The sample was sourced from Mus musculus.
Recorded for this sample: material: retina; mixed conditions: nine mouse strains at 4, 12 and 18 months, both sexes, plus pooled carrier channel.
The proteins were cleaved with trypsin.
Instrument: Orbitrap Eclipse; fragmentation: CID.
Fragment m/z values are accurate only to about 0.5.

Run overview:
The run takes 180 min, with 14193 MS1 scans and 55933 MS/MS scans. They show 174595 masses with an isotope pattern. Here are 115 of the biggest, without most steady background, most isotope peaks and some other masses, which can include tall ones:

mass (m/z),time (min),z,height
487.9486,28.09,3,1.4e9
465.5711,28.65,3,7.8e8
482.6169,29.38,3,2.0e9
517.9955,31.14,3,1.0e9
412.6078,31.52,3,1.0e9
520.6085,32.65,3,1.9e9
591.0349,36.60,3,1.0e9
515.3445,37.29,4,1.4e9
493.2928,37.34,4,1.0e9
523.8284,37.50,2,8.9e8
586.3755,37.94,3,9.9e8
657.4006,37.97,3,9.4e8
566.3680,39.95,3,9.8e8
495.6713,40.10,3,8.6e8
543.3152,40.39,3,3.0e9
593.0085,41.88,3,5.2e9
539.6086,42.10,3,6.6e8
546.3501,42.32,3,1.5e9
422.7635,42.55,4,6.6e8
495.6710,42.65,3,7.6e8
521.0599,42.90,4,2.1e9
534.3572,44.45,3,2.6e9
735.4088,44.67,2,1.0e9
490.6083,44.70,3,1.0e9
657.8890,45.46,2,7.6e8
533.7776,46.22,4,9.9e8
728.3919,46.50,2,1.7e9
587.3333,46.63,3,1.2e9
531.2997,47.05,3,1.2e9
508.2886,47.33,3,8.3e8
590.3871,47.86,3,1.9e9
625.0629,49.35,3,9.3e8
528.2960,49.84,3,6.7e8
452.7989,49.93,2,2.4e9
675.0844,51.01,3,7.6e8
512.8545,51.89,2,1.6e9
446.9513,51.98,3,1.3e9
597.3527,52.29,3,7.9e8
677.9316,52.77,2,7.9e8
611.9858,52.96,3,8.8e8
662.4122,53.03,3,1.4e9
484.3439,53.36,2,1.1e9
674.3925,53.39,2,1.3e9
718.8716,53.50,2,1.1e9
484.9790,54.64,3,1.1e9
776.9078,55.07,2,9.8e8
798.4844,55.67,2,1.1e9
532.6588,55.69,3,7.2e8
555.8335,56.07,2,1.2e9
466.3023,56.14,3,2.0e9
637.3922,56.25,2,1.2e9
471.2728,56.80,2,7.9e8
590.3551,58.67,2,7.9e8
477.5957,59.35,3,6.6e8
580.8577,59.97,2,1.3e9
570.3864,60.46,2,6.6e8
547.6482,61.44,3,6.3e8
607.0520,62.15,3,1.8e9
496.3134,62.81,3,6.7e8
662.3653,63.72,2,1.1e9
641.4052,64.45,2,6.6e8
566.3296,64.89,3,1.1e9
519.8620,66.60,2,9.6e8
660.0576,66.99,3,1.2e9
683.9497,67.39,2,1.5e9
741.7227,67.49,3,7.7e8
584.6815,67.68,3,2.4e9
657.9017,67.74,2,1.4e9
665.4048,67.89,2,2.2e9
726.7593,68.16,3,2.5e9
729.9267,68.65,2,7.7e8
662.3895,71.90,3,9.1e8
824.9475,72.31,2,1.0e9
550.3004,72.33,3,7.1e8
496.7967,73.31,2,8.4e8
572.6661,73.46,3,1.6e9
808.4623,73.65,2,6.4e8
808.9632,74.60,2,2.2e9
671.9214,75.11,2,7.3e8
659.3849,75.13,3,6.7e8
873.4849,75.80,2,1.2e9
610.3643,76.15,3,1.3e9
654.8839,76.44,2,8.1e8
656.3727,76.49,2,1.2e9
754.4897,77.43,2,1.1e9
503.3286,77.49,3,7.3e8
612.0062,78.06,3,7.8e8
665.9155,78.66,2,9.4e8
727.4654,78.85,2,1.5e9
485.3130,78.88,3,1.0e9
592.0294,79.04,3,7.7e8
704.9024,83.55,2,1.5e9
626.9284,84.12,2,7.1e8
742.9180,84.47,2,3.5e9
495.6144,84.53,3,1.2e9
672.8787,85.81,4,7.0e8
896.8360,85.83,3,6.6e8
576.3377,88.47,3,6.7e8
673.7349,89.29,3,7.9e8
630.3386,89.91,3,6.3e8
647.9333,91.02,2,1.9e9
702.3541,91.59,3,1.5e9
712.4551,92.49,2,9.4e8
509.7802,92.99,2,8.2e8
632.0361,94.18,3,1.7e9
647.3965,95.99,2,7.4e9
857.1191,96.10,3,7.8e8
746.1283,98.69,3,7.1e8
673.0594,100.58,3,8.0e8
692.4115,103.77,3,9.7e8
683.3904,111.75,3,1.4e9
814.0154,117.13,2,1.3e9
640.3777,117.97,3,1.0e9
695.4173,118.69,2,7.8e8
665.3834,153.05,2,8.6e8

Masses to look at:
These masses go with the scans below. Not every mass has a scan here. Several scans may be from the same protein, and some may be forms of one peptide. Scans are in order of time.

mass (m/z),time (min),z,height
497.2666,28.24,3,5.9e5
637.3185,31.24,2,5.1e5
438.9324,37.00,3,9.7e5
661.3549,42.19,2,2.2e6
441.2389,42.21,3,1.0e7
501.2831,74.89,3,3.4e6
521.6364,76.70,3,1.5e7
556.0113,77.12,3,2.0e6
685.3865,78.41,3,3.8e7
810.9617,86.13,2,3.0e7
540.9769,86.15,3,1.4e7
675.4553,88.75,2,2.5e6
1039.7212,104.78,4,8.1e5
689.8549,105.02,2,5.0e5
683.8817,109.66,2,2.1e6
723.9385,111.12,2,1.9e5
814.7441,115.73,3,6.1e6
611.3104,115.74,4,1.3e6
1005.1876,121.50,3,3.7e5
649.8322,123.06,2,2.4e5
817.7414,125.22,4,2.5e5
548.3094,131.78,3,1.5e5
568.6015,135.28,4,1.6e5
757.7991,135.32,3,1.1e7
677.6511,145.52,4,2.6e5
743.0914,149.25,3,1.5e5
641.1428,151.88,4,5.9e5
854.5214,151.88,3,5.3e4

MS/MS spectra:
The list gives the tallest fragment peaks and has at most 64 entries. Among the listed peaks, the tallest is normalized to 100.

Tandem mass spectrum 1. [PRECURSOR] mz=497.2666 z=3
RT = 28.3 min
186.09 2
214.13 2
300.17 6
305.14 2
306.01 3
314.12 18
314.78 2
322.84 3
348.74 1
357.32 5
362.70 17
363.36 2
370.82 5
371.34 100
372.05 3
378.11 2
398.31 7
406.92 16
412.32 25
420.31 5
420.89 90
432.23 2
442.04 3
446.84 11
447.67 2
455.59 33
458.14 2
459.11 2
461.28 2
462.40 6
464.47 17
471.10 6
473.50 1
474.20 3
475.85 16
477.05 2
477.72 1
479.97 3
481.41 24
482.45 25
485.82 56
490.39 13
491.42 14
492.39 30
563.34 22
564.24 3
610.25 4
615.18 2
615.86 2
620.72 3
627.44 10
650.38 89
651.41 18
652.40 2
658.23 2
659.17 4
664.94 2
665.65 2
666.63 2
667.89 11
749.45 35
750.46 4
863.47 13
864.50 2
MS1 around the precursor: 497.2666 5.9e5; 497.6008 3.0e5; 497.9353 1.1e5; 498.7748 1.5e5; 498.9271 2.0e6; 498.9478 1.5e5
Marked peaks: b_4++ 371.34; b_5++ 420.89; y_6 650.38; y_7 749.45; y_4 492.39; y_5 563.34; b_3++ 314.12; y_6 iso1 651.41; b_6++ 464.47; y_8 863.47; b_2 490.39; b_3 627.44; a_2 462.40; y_7 iso1 750.46; y_5 iso1 564.24; y_8++ 432.23; y_8 iso1 864.50
First choice: [TMTpro]-ANHNVSAPYGR
Chance of being right: 99%
Could also be: nothing close
Protein: Cytoplasmic FMR1-interacting protein 2 (Cyfip2, Q5SQX6) (or a close relative)

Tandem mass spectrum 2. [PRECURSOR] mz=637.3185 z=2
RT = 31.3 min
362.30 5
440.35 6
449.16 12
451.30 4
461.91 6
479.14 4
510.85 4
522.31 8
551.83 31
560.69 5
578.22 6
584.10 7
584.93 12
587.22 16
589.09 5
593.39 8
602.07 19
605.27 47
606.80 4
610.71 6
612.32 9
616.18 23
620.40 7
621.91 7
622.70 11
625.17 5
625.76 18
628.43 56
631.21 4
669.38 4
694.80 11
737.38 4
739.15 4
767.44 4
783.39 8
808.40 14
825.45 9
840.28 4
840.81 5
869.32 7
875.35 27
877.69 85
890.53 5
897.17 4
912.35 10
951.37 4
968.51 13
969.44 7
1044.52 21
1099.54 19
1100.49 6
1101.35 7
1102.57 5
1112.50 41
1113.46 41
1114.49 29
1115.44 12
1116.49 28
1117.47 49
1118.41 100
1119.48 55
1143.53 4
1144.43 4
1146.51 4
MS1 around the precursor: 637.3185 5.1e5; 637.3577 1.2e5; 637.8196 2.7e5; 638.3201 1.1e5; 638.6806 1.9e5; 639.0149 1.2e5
Marked peaks: precursor-H2O++ 628.43; y_6 605.27; b_9 1099.54; y_8-NH3 808.40; b_8 968.51; b_2 449.16; y_9 912.35; y_8 825.45; b_3 612.32; b_5 783.39; b_8 iso1 969.44; b_9 iso1 1100.49; b_1 362.30; b_8-NH3 951.37; b_4 669.38; b_6 840.28
First choice: [TMTpro]-GSYGNGGAMR
Chance of being right: 99%
Could also be: nothing close
Protein: ADP-ribosylhydrolase ARH3 (Adprs, Q8CG72)

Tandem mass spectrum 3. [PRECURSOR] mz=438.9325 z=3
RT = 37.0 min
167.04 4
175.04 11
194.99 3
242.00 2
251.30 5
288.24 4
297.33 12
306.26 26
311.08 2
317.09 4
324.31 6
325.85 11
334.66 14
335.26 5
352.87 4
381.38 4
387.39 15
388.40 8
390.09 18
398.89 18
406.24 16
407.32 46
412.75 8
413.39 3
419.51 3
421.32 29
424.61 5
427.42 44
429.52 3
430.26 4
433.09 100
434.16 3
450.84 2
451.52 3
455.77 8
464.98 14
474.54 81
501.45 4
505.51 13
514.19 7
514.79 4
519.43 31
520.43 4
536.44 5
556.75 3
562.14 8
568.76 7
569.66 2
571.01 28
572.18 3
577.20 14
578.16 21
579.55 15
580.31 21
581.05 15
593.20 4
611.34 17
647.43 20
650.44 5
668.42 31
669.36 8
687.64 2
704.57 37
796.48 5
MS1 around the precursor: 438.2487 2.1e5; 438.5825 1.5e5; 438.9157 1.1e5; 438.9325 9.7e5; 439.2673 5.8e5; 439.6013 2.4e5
Marked peaks: precursor-H2O+++ 433.09; y_4 474.54; b_4 704.57; y_6 668.42; b_2 519.43; b_5++ 421.32; b_8++ 571.01; y_5++ 306.26; b_3 647.43; y_7++ 398.89; y_5 611.34; b_1 406.24; y_3 387.39; b_6++ 464.98; y_6++ 334.66; b_7-H2O++ 505.51; y_5-H2O++ 297.33; y_1 175.04; y_6-H2O++ 325.85; y_6 iso1 669.36; b_8-H2O++ 562.14; y_7 796.48; b_4++ 352.87; b_2-H2O 501.45; y_2 288.24; b_2 iso1 520.43
First choice: [TMTpro]-TLQGHSVIR
Chance of being right: 99%
Could also be: nothing close
Protein: Transcriptional repressor p66-beta (Gatad2b, Q8VHR5)

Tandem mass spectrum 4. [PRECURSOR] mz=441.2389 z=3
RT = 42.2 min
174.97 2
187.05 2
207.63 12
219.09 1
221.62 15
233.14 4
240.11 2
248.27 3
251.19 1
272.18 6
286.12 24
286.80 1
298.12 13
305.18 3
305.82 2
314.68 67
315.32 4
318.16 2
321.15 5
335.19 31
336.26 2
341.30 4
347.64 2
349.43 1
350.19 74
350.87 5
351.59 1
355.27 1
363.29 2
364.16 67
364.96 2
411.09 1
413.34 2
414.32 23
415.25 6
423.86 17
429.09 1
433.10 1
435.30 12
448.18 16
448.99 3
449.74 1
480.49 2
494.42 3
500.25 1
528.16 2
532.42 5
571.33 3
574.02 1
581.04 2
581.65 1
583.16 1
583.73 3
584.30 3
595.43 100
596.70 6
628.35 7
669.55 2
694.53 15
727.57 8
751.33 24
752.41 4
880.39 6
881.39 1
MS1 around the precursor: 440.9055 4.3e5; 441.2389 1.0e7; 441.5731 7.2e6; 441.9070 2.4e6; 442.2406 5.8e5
Marked peaks: y_4 595.43; b_3++ 314.68; b_4++ 364.16; y_2 335.19; y_6 751.33; b_2++ 286.12; a_1 414.32; y_3 448.18; y_5 694.53; b_1++ 221.62; y_4++ 298.12; precursor-H2O+++ 435.30; b_4 727.57; b_3 628.35; y_7 880.39; y_6 iso1 752.41; b_6++ 494.42; b_2 571.33; y_3 iso1 448.99; y_1 174.97; y_2-NH3 318.16; y_7 iso1 881.39
First choice: [TMTpro]-HEGVFIC[Carbamidomethyl]R
Chance of being right: 99%
Could also be: nothing close
Protein: rRNA 2'-O-methyltransferase fibrillarin (Fbl, P35550)

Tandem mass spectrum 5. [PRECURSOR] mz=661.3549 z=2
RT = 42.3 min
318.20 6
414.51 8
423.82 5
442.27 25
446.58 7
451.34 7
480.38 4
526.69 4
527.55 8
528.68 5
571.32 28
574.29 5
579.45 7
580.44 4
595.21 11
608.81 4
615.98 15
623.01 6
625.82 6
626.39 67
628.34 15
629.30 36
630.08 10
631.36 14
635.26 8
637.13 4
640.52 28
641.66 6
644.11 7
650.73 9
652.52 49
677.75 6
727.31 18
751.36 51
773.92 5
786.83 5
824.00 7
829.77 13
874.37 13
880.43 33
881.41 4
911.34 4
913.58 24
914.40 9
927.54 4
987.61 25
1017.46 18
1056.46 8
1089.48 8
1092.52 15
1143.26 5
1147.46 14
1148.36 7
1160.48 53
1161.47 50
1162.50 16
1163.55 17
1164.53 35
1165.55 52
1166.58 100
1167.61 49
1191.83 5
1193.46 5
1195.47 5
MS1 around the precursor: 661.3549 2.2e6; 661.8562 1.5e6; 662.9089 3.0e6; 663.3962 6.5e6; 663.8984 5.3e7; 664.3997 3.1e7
Same neutral mass as scan 4, in a different charge state and at about the same time. Recurring here: scan 4's b_2, b_3, b_4, y_4, y_6 and y_7.
Marked peaks: y_6 751.36; precursor-H2O++ 652.52; y_7 880.43; b_2 571.32; b_6 987.61; b_1 442.27; b_4 727.31; b_3 628.34; b_7 1147.46; b_5 874.37; y_4 595.21; b_7 iso1 1148.36; y_2-NH3 318.20; y_7 iso1 881.41
First choice: [TMTpro]-HEGVFIC[Carbamidomethyl]R
Chance of being right: 99%
Could also be: nothing close
Protein: rRNA 2'-O-methyltransferase fibrillarin (Fbl, P35550)

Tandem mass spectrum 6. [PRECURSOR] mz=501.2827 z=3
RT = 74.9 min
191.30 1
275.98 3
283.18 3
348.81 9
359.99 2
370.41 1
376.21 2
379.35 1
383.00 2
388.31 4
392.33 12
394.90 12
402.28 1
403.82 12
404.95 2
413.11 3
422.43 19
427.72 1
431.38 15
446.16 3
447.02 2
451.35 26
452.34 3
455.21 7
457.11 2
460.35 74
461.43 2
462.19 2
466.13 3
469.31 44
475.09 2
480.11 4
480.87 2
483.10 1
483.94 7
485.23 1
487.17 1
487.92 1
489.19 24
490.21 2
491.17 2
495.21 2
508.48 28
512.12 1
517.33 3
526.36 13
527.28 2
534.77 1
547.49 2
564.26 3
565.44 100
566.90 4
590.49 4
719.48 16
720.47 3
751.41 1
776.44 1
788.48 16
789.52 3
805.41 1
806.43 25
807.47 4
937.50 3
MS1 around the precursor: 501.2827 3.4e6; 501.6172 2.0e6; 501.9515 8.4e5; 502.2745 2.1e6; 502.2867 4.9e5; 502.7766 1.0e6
Marked peaks: y_3 565.44; b_5-H2O++ 460.35; b_5++ 469.31; y_2 508.48; y_1 451.35; b_4 806.43; b_4-H2O 788.48; b_3 719.48; b_7++ 526.36; b_4++ 403.82; b_4-H2O++ 394.90; y_5++ 392.33; y_4++ 348.81; b_4 iso1 807.47; b_2 590.49; b_7-H2O++ 517.33; b_4-H2O iso1 789.52; y_1 iso1 452.34; b_3 iso1 720.47; b_5 937.50
First choice: [TMTpro]-WVESMGGK[TMTpro]
Chance of being right: 99%
Could also be: nothing close
Protein: Hsc70-interacting protein (St13, Q99L47)

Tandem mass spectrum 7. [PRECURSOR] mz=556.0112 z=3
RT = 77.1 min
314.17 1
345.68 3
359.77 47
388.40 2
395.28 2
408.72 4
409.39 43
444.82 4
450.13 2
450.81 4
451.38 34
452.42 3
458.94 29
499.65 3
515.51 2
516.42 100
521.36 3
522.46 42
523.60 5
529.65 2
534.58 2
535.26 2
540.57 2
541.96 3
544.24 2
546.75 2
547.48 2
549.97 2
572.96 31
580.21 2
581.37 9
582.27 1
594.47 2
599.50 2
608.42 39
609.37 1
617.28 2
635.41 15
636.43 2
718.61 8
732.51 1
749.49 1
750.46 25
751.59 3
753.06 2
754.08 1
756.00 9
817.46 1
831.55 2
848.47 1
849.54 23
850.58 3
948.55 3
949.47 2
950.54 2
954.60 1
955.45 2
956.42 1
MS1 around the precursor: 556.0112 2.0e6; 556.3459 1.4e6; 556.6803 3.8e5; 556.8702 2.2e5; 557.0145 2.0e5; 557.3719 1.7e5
Marked peaks: b_6++ 516.42; b_3++ 359.77; b_4++ 409.39; y_2 522.46; b_8++ 608.42; y_1 451.38; b_7++ 572.96; b_5++ 458.94; y_4 750.46; y_5 849.54; y_3 635.41; b_2 581.37; b_3 718.61; y_2 iso1 523.60; y_5 iso1 850.58; y_4 iso1 751.59; y_1 iso1 452.42; y_6 948.55; b_8-H2O++ 599.50; y_3 iso1 636.43; y_6 iso1 949.47; b_2 iso1 582.27
First choice: [TMTpro]-YIHVVDLAK[TMTpro]
Chance of being right: 99%
Could also be: nothing close
Protein: UDP-glucose 4-epimerase (Gale, Q8R059)

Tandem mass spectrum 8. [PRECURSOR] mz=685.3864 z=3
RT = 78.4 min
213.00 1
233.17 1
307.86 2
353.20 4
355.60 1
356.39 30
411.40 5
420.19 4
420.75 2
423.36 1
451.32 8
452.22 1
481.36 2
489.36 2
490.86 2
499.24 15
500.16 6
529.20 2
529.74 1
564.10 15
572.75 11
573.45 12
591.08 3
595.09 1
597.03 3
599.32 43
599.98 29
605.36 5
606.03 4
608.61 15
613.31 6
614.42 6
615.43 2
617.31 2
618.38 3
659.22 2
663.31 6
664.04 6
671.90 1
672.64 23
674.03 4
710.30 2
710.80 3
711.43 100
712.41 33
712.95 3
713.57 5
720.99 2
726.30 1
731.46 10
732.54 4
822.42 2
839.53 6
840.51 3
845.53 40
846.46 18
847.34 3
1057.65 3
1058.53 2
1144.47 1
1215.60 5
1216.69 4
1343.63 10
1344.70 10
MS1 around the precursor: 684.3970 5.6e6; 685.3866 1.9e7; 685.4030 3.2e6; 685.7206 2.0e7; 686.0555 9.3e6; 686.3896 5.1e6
Marked peaks: y_3 711.43; b_9-H2O++ 599.32; b_5 845.53; y_3 iso1 712.41; y_3++ 356.39; b_10++ 672.64; b_5 iso1 846.46; b_8-H2O++ 564.10; y_6++ 499.24; b_9++ 608.61; b_8++ 572.75; b_10 1343.63; b_10 iso1 1344.70; b_4 731.46; y_1 451.32; y_4 839.53; y_2 614.42; b_10-H2O++ 663.31; y_8++ 605.36; b_9 1215.60; b_4 iso1 732.54; y_4++ 420.19; b_9 iso1 1216.69; b_7 1057.65; b_3 618.38; y_4 iso1 840.51; b_7 iso1 1058.53; b_7++ 529.20; b_11++ 720.99; y_4-NH3 822.42; b_2 489.36; y_2 iso1 615.43; y_1 iso1 452.22
First choice: [TMTpro]-AIEINPDSAQPYK[TMTpro]
Chance of being right: 99%
Could also be: nothing close
Protein: Hsc70-interacting protein (St13, Q99L47)

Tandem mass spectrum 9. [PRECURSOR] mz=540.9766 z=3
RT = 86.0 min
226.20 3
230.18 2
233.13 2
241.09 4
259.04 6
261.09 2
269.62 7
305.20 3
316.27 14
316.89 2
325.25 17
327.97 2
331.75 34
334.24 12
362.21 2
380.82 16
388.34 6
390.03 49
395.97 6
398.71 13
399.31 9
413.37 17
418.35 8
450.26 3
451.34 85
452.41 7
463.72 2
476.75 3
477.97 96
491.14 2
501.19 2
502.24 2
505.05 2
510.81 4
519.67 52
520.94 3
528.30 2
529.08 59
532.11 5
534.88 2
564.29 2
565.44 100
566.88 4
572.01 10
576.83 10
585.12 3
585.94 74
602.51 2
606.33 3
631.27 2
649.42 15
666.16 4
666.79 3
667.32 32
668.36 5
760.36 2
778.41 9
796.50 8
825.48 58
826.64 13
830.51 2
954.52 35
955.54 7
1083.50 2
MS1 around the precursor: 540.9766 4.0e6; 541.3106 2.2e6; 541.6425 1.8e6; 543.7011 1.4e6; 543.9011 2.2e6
Marked peaks: b_2 565.44; b_5++ 477.97; y_1 451.34; b_7++ 585.94; y_6++ 529.08; b_4 825.48; b_5 954.52; b_3++ 331.75; y_3 667.32; b_4++ 413.37; y_3-H2O 649.42; y_4++ 398.71; b_4 iso1 826.64; y_3++ 334.24; b_7-H2O++ 576.83; y_4-H2O 778.41; b_1 418.35; y_4 796.50; y_1 iso1 452.41; b_5 iso1 955.54; y_3 iso1 668.36; y_1++ 226.20; y_7++ 602.51; b_6 1083.50
First choice: [TMTpro]-LFPYEESK[TMTpro]
Chance of being right: 99%
Could also be: nothing close
Protein: Hepatoma-derived growth factor (Hdgf, P51859)

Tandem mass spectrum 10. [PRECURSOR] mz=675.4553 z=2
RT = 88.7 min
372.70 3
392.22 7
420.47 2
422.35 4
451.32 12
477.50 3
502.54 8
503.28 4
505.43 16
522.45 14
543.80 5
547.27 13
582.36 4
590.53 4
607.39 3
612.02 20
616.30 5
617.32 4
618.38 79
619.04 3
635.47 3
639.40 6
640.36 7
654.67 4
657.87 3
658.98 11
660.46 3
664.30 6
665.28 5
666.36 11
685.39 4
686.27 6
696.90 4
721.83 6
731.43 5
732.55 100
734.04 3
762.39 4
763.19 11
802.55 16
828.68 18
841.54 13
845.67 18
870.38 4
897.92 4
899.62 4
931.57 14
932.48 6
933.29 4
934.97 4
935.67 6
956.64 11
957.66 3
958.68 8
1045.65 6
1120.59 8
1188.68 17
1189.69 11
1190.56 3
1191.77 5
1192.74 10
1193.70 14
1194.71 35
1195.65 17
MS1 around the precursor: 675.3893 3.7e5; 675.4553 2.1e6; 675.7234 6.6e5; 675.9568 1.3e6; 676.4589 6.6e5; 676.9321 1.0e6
Marked peaks: y_4 732.55; b_3 618.38; b_5 828.68; y_5 845.67; b_2 505.43; y_2 522.45; y_1 451.32; precursor-H2O++ 666.36; y_6 958.68; b_1 392.22; a_3 590.53; b_6 899.62; a_2 477.50; y_3 635.47
First choice: [TMTpro]-SLLPIAK[TMTpro]
Chance of being right: 99%
Could also be: nothing close
Protein: UTP--glucose-1-phosphate uridylyltransferase (Ugp2, Q91ZJ5)

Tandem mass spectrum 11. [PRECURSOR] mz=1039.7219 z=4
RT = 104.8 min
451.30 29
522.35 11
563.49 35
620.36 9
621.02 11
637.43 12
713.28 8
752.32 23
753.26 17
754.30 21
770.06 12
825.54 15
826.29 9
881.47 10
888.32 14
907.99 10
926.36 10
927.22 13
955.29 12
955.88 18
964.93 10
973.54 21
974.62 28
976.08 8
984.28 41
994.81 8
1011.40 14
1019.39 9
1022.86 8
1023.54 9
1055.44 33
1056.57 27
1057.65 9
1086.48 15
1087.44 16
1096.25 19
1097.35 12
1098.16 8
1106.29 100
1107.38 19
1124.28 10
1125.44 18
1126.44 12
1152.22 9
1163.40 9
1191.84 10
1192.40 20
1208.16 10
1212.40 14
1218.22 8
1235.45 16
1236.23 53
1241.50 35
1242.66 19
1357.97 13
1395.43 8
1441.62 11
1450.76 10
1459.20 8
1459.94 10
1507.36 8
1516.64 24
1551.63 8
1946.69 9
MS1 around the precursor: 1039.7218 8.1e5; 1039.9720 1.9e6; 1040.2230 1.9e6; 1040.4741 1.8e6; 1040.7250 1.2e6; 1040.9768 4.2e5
Marked peaks: y_19++ 1106.29; y_17++ 984.28; y_7++ 563.49; b_8 1241.50; b_7 1055.44; y_1 451.30; b_7 iso1 1056.57; b_27++ 1516.64; y_4 752.32; b_15++ 973.54; b_4 754.30; b_8 iso1 1242.66; y_7 1125.44; y_22++ 1235.45; b_17-H2O++ 1086.48; y_6-NH3 1011.40; y_16++ 955.29; y_12++ 770.06; y_7 iso1 1126.44; y_3 637.43; y_2 522.35; y_21++ 1191.84; b_6 926.36; b_18++ 1124.28; y_5 881.47; y_20++ 1163.40; y_8++ or y_3-NH3 620.36; y_27++ 1551.63; b_24++ 1395.43; b_26++ 1459.20; b_27-H2O++ 1507.36
First choice: [TMTpro]-GQTYATEWSDDESGNPFGGNEANGGANPFEDDAK[TMTpro]
Chance of being right: 99%
Could also be: nothing close
Protein: Protein kinase C and casein kinase substrate in neurons protein 1 (Pacsin1, Q61644)

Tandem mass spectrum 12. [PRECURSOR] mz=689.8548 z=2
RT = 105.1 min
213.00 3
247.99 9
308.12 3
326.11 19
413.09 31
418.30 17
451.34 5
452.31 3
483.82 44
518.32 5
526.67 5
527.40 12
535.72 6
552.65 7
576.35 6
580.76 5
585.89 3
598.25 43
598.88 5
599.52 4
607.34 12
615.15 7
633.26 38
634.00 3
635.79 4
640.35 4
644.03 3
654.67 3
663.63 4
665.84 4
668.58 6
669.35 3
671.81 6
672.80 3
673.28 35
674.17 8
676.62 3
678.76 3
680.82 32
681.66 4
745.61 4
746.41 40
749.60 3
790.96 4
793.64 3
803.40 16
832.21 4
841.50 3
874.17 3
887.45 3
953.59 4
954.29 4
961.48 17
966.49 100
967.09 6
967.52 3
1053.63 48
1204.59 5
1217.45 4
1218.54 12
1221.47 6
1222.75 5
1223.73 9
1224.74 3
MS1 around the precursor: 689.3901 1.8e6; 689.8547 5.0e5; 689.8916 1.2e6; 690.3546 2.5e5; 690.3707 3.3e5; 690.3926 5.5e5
Marked peaks: b_6 966.49; b_7 1053.63; y_6 746.41; y_5 633.26; precursor-H2O++ 680.82; y_3 413.09; y_2 326.11; b_1 418.30; y_8 961.48; b_5 803.40; y_4 576.35; y_2-H2O 308.12
First choice: [TMTpro]-ISQLGYSC[Carbamidomethyl]F
Chance of being right: 99%
Could also be: nothing close
Protein: Probable ATP-dependent RNA helicase DDX6 (Ddx6, P54823)

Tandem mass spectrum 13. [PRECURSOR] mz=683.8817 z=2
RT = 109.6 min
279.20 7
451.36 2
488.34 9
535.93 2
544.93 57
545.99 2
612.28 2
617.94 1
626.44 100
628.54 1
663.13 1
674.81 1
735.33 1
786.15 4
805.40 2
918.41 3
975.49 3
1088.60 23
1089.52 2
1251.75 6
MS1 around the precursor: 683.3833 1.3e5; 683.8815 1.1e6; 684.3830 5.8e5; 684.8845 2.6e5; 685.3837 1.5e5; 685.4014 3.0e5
Marked peaks: b_8 1088.60; b_7++ 488.34; y_2 279.20; b_9 1251.75; b_7 975.49; b_6 918.41; b_8 iso1 1089.52; b_5 805.40
First choice: [TMTpro]-LDSGQLGLYP
Chance of being right: 90%
Could also be: nothing close
Protein: Protein kinase C and casein kinase substrate in neurons protein 1 (Pacsin1, Q61644)

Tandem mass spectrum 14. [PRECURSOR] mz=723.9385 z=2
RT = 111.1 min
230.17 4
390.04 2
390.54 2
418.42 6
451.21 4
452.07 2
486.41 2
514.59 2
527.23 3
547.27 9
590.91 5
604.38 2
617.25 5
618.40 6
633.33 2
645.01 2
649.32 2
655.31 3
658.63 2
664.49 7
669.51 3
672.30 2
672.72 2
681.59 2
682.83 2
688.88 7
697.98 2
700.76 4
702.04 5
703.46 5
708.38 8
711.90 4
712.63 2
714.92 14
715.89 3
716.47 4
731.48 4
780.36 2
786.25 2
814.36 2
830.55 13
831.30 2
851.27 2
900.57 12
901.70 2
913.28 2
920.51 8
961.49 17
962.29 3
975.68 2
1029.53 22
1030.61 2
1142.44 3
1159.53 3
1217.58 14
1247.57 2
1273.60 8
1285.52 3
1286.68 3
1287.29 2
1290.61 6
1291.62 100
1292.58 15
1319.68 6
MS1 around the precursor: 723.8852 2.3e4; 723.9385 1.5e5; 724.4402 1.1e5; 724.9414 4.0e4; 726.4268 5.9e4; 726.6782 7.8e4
Marked peaks: y_9 1029.53; b_6 961.49; precursor-H2O++ 714.92; b_5 830.55; y_8 900.57; b_2 547.27; b_1 418.42; b_3 618.40; y_5 617.25; a_4 703.46; b_4 731.48; y_6 716.47; b_8 1159.53; y_4 486.41; y_8 iso1 901.70
First choice: [TMTpro]-LEALVMPTLR
Chance of being right: 99%
Could also be: nothing close
Protein: Serine/threonine-protein phosphatase 2A 65 kDa regulatory subunit A alpha isoform (Ppp2r1a, Q76MZ3) (or a close relative)

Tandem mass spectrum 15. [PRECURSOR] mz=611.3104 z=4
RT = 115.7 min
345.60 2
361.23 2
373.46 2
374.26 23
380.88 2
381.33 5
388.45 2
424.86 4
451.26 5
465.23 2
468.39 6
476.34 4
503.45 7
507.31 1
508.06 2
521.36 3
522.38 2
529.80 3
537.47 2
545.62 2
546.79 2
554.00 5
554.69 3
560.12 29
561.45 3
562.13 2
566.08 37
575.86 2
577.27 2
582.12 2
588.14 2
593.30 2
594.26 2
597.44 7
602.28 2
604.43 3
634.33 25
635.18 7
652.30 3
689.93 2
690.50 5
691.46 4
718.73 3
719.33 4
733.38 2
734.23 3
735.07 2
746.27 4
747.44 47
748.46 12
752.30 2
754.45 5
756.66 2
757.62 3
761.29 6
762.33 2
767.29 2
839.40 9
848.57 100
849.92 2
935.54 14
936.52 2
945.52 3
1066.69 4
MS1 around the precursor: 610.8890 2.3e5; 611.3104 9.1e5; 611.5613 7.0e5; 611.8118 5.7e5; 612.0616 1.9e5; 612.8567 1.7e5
Marked peaks: y_7 or y_15++ 848.57; b_4 747.44; y_10++ 560.12; b_3 634.33; b_4++ 374.26; y_8 935.54; b_4 iso1 748.46; y_15-H2O++ 839.40; b_3 iso1 635.18; b_11++ 754.45; y_4 476.34; y_5 604.43; b_2 521.36; y_3 361.23; y_8 iso1 936.52
First choice: [TMTpro]-SEIIPMFSNLASDEQDSVR
Chance of being right: 99%
Could also be: nothing close
Protein: Serine/threonine-protein phosphatase 2A 65 kDa regulatory subunit A alpha isoform (Ppp2r1a, Q76MZ3)

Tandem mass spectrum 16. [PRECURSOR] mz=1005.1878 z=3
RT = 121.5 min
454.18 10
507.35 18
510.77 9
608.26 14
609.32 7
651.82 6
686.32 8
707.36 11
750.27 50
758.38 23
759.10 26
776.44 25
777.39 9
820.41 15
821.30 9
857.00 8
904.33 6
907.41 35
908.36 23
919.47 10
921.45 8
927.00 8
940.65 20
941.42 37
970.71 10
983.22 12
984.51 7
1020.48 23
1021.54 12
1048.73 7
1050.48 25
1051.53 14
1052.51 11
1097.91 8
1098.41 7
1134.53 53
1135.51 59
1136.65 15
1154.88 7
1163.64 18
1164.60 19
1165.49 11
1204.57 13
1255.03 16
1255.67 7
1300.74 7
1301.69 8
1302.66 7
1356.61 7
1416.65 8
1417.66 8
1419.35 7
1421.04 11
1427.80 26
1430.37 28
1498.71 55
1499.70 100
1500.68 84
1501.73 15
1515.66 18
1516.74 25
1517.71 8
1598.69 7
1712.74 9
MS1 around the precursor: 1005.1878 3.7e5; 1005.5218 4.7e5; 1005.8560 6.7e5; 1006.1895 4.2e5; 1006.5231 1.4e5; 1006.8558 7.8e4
Marked peaks: y_12 1498.71; b_8 1134.53; y_12++ 750.27; b_6 907.41; b_5 776.44; y_8 1050.48; b_7 1020.48; b_6 iso1 908.36; b_5-H2O or b_12++ 758.38; y_16++ 940.65; y_9 1163.64; b_2 507.35; b_12 1515.66; y_6 820.41; b_3 608.26; y_8 iso1 1051.53; b_7 iso1 1021.54; y_5 707.36; y_7 919.47; b_6++ 454.18; b_5 iso1 777.39; b_7++ 510.77; y_6 iso1 821.30; b_11 iso1 1417.66; b_11 1416.65; y_10 1300.74; b_3 iso1 609.32; y_20++ 1154.88; b_10++ 651.82
First choice: [TMTpro]-SDTPAMLNPANVPTHLMVLC[Carbamidomethyl]C[Carbamidomethyl]VLR
Chance of being right: 99%
Could also be: nothing close
Protein: Constitutive coactivator of PPAR-gamma-like protein 1 (FAM120A, Q6A0A9)

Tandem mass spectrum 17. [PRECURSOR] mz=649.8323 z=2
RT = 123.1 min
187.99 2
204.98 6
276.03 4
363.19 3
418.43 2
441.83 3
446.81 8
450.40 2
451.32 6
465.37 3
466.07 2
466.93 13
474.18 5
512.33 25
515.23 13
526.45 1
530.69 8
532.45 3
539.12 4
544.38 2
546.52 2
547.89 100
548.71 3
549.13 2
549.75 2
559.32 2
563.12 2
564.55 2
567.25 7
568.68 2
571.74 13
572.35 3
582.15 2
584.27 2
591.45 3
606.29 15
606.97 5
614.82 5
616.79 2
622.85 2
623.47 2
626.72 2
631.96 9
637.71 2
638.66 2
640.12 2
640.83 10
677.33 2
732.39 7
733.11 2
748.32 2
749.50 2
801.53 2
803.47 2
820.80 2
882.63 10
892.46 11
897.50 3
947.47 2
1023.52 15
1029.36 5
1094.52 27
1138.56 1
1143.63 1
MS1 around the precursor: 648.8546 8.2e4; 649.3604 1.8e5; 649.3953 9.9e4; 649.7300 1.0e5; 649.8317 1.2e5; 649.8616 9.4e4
Marked peaks: b_7 1094.52; b_6 1023.52; b_2-NH3 515.23; b_5 892.46; precursor-H2O++ 640.83; b_4 732.39; y_4 567.25; y_1 204.98; y_2 276.03; a_3 591.45; b_2 532.45
First choice: [TMTpro]-LNSLC[Carbamidomethyl]MAW
Chance of being right: 99%
Could also be: nothing close
Protein: Serine/threonine-protein phosphatase 2A 65 kDa regulatory subunit A alpha isoform (Ppp2r1a, Q76MZ3) (or a close relative)

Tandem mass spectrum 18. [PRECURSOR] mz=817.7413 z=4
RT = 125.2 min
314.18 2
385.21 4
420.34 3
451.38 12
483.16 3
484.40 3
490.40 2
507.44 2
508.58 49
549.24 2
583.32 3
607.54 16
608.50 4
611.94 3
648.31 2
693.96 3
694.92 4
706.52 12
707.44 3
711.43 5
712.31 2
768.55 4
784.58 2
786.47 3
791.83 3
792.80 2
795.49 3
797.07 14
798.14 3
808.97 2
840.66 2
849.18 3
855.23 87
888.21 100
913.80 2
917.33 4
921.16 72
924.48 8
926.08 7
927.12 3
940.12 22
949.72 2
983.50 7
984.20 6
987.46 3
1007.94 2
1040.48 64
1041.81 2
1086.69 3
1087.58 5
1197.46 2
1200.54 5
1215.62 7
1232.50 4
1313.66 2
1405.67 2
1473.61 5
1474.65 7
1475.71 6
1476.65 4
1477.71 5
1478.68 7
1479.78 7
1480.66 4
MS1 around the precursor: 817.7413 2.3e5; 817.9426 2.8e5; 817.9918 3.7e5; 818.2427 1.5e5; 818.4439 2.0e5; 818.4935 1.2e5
Marked peaks: b_13++ 1040.48; y_2 508.58; y_3 607.54; y_4 706.52; y_1 451.38; b_11++ 926.08; y_3 iso1 608.50; b_17++ 1232.50; b_8++ 768.55; y_4 iso1 707.44; y_2-H2O 490.40
First choice: [TMTpro]-QK[TMTpro]VPDVLFTTIDLPTDAVVVGK[TMTpro]
Chance of being right: 99%
Could also be: nothing close
Protein: C2 domain-containing protein 5 (C2cd5, Q7TPS5)

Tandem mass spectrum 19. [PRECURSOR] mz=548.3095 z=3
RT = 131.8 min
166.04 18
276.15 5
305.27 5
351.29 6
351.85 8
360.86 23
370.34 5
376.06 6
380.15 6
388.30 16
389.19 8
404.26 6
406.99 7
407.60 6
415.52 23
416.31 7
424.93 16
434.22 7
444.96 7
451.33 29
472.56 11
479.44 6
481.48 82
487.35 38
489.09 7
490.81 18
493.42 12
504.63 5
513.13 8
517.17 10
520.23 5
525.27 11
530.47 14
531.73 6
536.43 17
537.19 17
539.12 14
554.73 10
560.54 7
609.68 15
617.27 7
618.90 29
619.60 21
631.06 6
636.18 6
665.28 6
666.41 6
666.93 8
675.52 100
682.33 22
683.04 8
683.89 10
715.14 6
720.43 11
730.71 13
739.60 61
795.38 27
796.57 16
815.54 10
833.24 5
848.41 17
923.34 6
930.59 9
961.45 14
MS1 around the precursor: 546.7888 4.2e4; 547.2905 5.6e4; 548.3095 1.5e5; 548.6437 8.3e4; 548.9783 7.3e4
Marked peaks: b_9++ 675.52; b_6++ 481.48; b_10++ 739.60; b_2-H2O 487.35; b_8++ 618.90; y_6 795.38; b_4++ 360.86; y_5 682.33; y_1 166.04; b_5 848.41; b_5++ 424.93; y_6 iso1 796.57; b_6 961.45; b_4 720.43; y_4-H2O 517.17; b_7++ 554.73; b_1 404.26; b_9-H2O++ 666.41; y_7 923.34; y_5-NH3 665.28; y_2-H2O 276.15
First choice: [TMTpro]-VTNTQIFQLQF
Chance of being right: 99%
Could also be: nothing close
Protein: Auxilin (Dnajc6, Q80TZ3)

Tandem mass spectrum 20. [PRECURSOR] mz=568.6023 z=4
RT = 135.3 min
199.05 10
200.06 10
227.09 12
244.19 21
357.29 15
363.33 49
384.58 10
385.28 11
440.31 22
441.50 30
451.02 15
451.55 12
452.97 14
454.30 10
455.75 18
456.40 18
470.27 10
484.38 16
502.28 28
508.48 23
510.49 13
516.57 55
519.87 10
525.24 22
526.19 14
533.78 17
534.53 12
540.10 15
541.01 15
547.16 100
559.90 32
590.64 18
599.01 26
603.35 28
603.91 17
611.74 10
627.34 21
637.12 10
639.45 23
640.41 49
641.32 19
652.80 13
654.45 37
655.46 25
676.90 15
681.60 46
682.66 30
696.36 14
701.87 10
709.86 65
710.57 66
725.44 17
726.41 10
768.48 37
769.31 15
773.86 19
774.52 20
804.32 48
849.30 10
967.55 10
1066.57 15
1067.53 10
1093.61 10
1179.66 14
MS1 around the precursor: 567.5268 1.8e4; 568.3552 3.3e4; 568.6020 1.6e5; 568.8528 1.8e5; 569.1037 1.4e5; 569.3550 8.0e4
Marked peaks: y_8++ or b_4++ 547.16; y_2 508.48; y_9++ or b_5++ 590.64; y_9 or b_5 1179.66
First choice: [TMTpro]-K[TMTpro]LLESGVSVNQGK[TMTpro]
Chance of being right: 90%
Could also be: nothing close
Protein: Ankyrin repeat and SOCS box protein 9 (Asb9, Q91ZT8)

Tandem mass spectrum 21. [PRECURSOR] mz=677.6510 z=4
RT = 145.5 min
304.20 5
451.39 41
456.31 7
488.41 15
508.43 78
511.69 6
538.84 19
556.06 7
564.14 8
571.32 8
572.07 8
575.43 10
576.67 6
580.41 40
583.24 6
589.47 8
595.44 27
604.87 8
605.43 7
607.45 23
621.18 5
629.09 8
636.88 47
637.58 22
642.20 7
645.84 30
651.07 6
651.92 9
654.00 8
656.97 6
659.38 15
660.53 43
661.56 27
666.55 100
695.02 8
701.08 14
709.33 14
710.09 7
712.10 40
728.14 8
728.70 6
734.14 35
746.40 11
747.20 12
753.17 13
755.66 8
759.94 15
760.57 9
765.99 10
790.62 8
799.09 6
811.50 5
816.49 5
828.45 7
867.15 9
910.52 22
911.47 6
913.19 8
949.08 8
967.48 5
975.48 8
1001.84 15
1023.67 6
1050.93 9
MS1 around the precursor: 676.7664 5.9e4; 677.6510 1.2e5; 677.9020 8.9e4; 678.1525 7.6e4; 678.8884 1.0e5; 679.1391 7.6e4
Compared with scan 18, the neutral mass is about 560.36 Da lighter. Recurring here: that scan's y_1, y_2 and y_3. Moved by the same mass, divided by the ion's charge: that scan's b_13++ to 759.94 (b_11++ here).
Marked peaks: y_2 508.43; y_1 451.39; y_9++ 595.44; y_3 607.45; b_11++ 759.94; b_16++ 1001.84; y_11++ 709.33; y_12++ 765.99; y_10++ 651.92; y_14++ 867.15; b_6 975.48; y_3-H2O or b_8++ 589.47; b_5 828.45; y_13++ 816.49
First choice: [TMTpro]-VPDVLFTTIDLPTDAVVVGK[TMTpro]
Chance of being right: 99%
Could also be: nothing close
Protein: C2 domain-containing protein 5 (C2cd5, Q7TPS5)

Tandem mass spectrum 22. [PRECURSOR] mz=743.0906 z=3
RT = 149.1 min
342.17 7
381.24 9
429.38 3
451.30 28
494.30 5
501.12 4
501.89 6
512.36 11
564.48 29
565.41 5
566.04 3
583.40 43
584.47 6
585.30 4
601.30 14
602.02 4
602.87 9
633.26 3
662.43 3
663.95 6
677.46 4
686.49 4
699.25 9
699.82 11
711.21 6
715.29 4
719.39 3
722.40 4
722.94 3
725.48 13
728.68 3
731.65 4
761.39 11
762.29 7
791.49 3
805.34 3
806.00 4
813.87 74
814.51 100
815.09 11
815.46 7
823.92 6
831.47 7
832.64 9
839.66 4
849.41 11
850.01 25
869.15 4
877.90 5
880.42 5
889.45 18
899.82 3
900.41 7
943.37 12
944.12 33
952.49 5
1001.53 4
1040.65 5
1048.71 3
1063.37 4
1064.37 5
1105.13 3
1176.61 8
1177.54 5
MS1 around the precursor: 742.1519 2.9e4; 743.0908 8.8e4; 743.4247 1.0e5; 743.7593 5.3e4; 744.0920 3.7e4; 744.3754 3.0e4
Marked peaks: y_11++ 813.87; b_6-H2O 583.40; y_2 564.48; y_1 451.30; b_16++ 889.45; b_6 601.30; y_14++ 943.37; b_5-H2O 512.36; y_12++ 849.41; b_15++ 832.64; b_3 342.17; b_6-H2O iso1 584.47; y_2 iso1 565.41; y_6 1001.53; y_3 677.46; b_12++ 662.43; b_4 429.38; y_4 791.49
First choice: [Acetyl]-SLVSTAPYTYTPLNLLK[TMTpro]
Chance of being right: 99%
Could also be: nothing close
Protein: Protection of telomeres protein 1 (Pot1, Q91WC1)

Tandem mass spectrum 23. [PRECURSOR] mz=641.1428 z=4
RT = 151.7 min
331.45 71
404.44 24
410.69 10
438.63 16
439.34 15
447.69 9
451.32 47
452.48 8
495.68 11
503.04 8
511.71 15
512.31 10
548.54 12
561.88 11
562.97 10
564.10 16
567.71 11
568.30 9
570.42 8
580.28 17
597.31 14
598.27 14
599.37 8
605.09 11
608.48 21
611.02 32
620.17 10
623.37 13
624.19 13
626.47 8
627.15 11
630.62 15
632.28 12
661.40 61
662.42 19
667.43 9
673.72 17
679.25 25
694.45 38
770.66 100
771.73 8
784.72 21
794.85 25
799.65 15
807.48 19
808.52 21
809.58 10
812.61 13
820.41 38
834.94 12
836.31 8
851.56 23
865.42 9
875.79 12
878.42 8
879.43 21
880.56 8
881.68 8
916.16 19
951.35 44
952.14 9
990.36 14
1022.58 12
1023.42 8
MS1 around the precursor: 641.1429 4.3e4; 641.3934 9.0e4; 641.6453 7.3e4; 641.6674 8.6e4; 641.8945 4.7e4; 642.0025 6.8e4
Marked peaks: y_11++ 770.66; y_3++ 331.45; y_3 661.40; y_1 451.32; b_14++ 951.35; b_3 694.45; b_4 807.48; y_3 iso1 662.42; b_6 1022.58; y_1 iso1 452.48; b_6 iso1 1023.42
First choice: [TMTpro]-EIFLSQPILLELEAPLK[TMTpro]
Chance of being right: 99%
Could also be: nothing close
Protein: Serine/threonine-protein phosphatase PP1-alpha catalytic subunit (Ppp1ca, P62137) (or a close relative)

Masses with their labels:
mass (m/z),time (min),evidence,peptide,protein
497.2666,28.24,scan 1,[TMTpro]-ANHNVSAPYGR,Cyfip2 (or a close relative)
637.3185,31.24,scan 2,[TMTpro]-GSYGNGGAMR,Adprs
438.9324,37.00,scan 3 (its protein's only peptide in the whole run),[TMTpro]-TLQGHSVIR,Gatad2b (rests on one peptide)
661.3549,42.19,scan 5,[TMTpro]-HEGVFIC[Carbamidomethyl]R,Fbl
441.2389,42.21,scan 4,[TMTpro]-HEGVFIC[Carbamidomethyl]R,Fbl
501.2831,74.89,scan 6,[TMTpro]-WVESMGGK[TMTpro],St13
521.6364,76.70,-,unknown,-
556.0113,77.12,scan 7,[TMTpro]-YIHVVDLAK[TMTpro],Gale
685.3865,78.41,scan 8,[TMTpro]-AIEINPDSAQPYK[TMTpro],St13
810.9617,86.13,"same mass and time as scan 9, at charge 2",[TMTpro]-LFPYEESK[TMTpro],Hdgf
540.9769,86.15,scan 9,[TMTpro]-LFPYEESK[TMTpro],Hdgf
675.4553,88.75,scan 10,[TMTpro]-SLLPIAK[TMTpro],Ugp2
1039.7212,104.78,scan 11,[TMTpro]-GQTYATEWSDDESGNPFGGNEANGGANPFEDDAK[TMTpro],Pacsin1
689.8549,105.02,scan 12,[TMTpro]-ISQLGYSC[Carbamidomethyl]F,Ddx6
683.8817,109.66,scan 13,[TMTpro]-LDSGQLGLYP,Pacsin1
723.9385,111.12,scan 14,[TMTpro]-LEALVMPTLR,Ppp2r1a (or a close relative)
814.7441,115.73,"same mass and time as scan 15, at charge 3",[TMTpro]-SEIIPMFSNLASDEQDSVR,Ppp2r1a
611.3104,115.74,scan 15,[TMTpro]-SEIIPMFSNLASDEQDSVR,Ppp2r1a
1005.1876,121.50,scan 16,[TMTpro]-SDTPAMLNPANVPTHLMVLC[Carbamidomethyl]C[Carbamidomethyl]VLR,FAM120A
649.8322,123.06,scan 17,[TMTpro]-LNSLC[Carbamidomethyl]MAW,Ppp2r1a (or a close relative)
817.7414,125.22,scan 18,[TMTpro]-QK[TMTpro]VPDVLFTTIDLPTDAVVVGK[TMTpro],C2cd5
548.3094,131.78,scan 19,[TMTpro]-VTNTQIFQLQF,Dnajc6
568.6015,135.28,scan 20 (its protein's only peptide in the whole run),[TMTpro]-K[TMTpro]LLESGVSVNQGK[TMTpro],Asb9 (rests on one peptide)
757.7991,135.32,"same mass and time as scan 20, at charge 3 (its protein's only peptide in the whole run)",[TMTpro]-K[TMTpro]LLESGVSVNQGK[TMTpro],Asb9 (rests on one peptide)
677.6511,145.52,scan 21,[TMTpro]-VPDVLFTTIDLPTDAVVVGK[TMTpro],C2cd5
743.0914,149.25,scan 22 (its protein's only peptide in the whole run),[Acetyl]-SLVSTAPYTYTPLNLLK[TMTpro],Pot1 (rests on one peptide)
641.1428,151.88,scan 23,[TMTpro]-EIFLSQPILLELEAPLK[TMTpro],Ppp1ca (or a close relative)
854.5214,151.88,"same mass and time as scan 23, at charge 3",[TMTpro]-EIFLSQPILLELEAPLK[TMTpro],Ppp1ca (or a close relative)

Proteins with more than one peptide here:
- Scans 6 and 8: 2 peptides of Hsc70-interacting protein (St13, Q99L47). These scans cover residues 34-41 and 173-185 of its 371 residues.
- Scans 11 and 13: 2 peptides of Protein kinase C and casein kinase substrate in neurons protein 1 (Pacsin1, Q61644). These scans cover residues 350-383 and 425-434 of its 441 residues.
- Scans 14, 15 and 17: 3 peptides of Serine/threonine-protein phosphatase 2A 65 kDa regulatory subunit A alpha isoform (Ppp2r1a, Q76MZ3). These scans cover residues 203-221, 240-249 and 443-450 of its 589 residues. 2 of the peptides could also come from a close relative.
- Scans 18 and 21: 2 peptides of C2 domain-containing protein 5 (C2cd5, Q7TPS5). These scans cover residues 489-510 of its 1016 residues.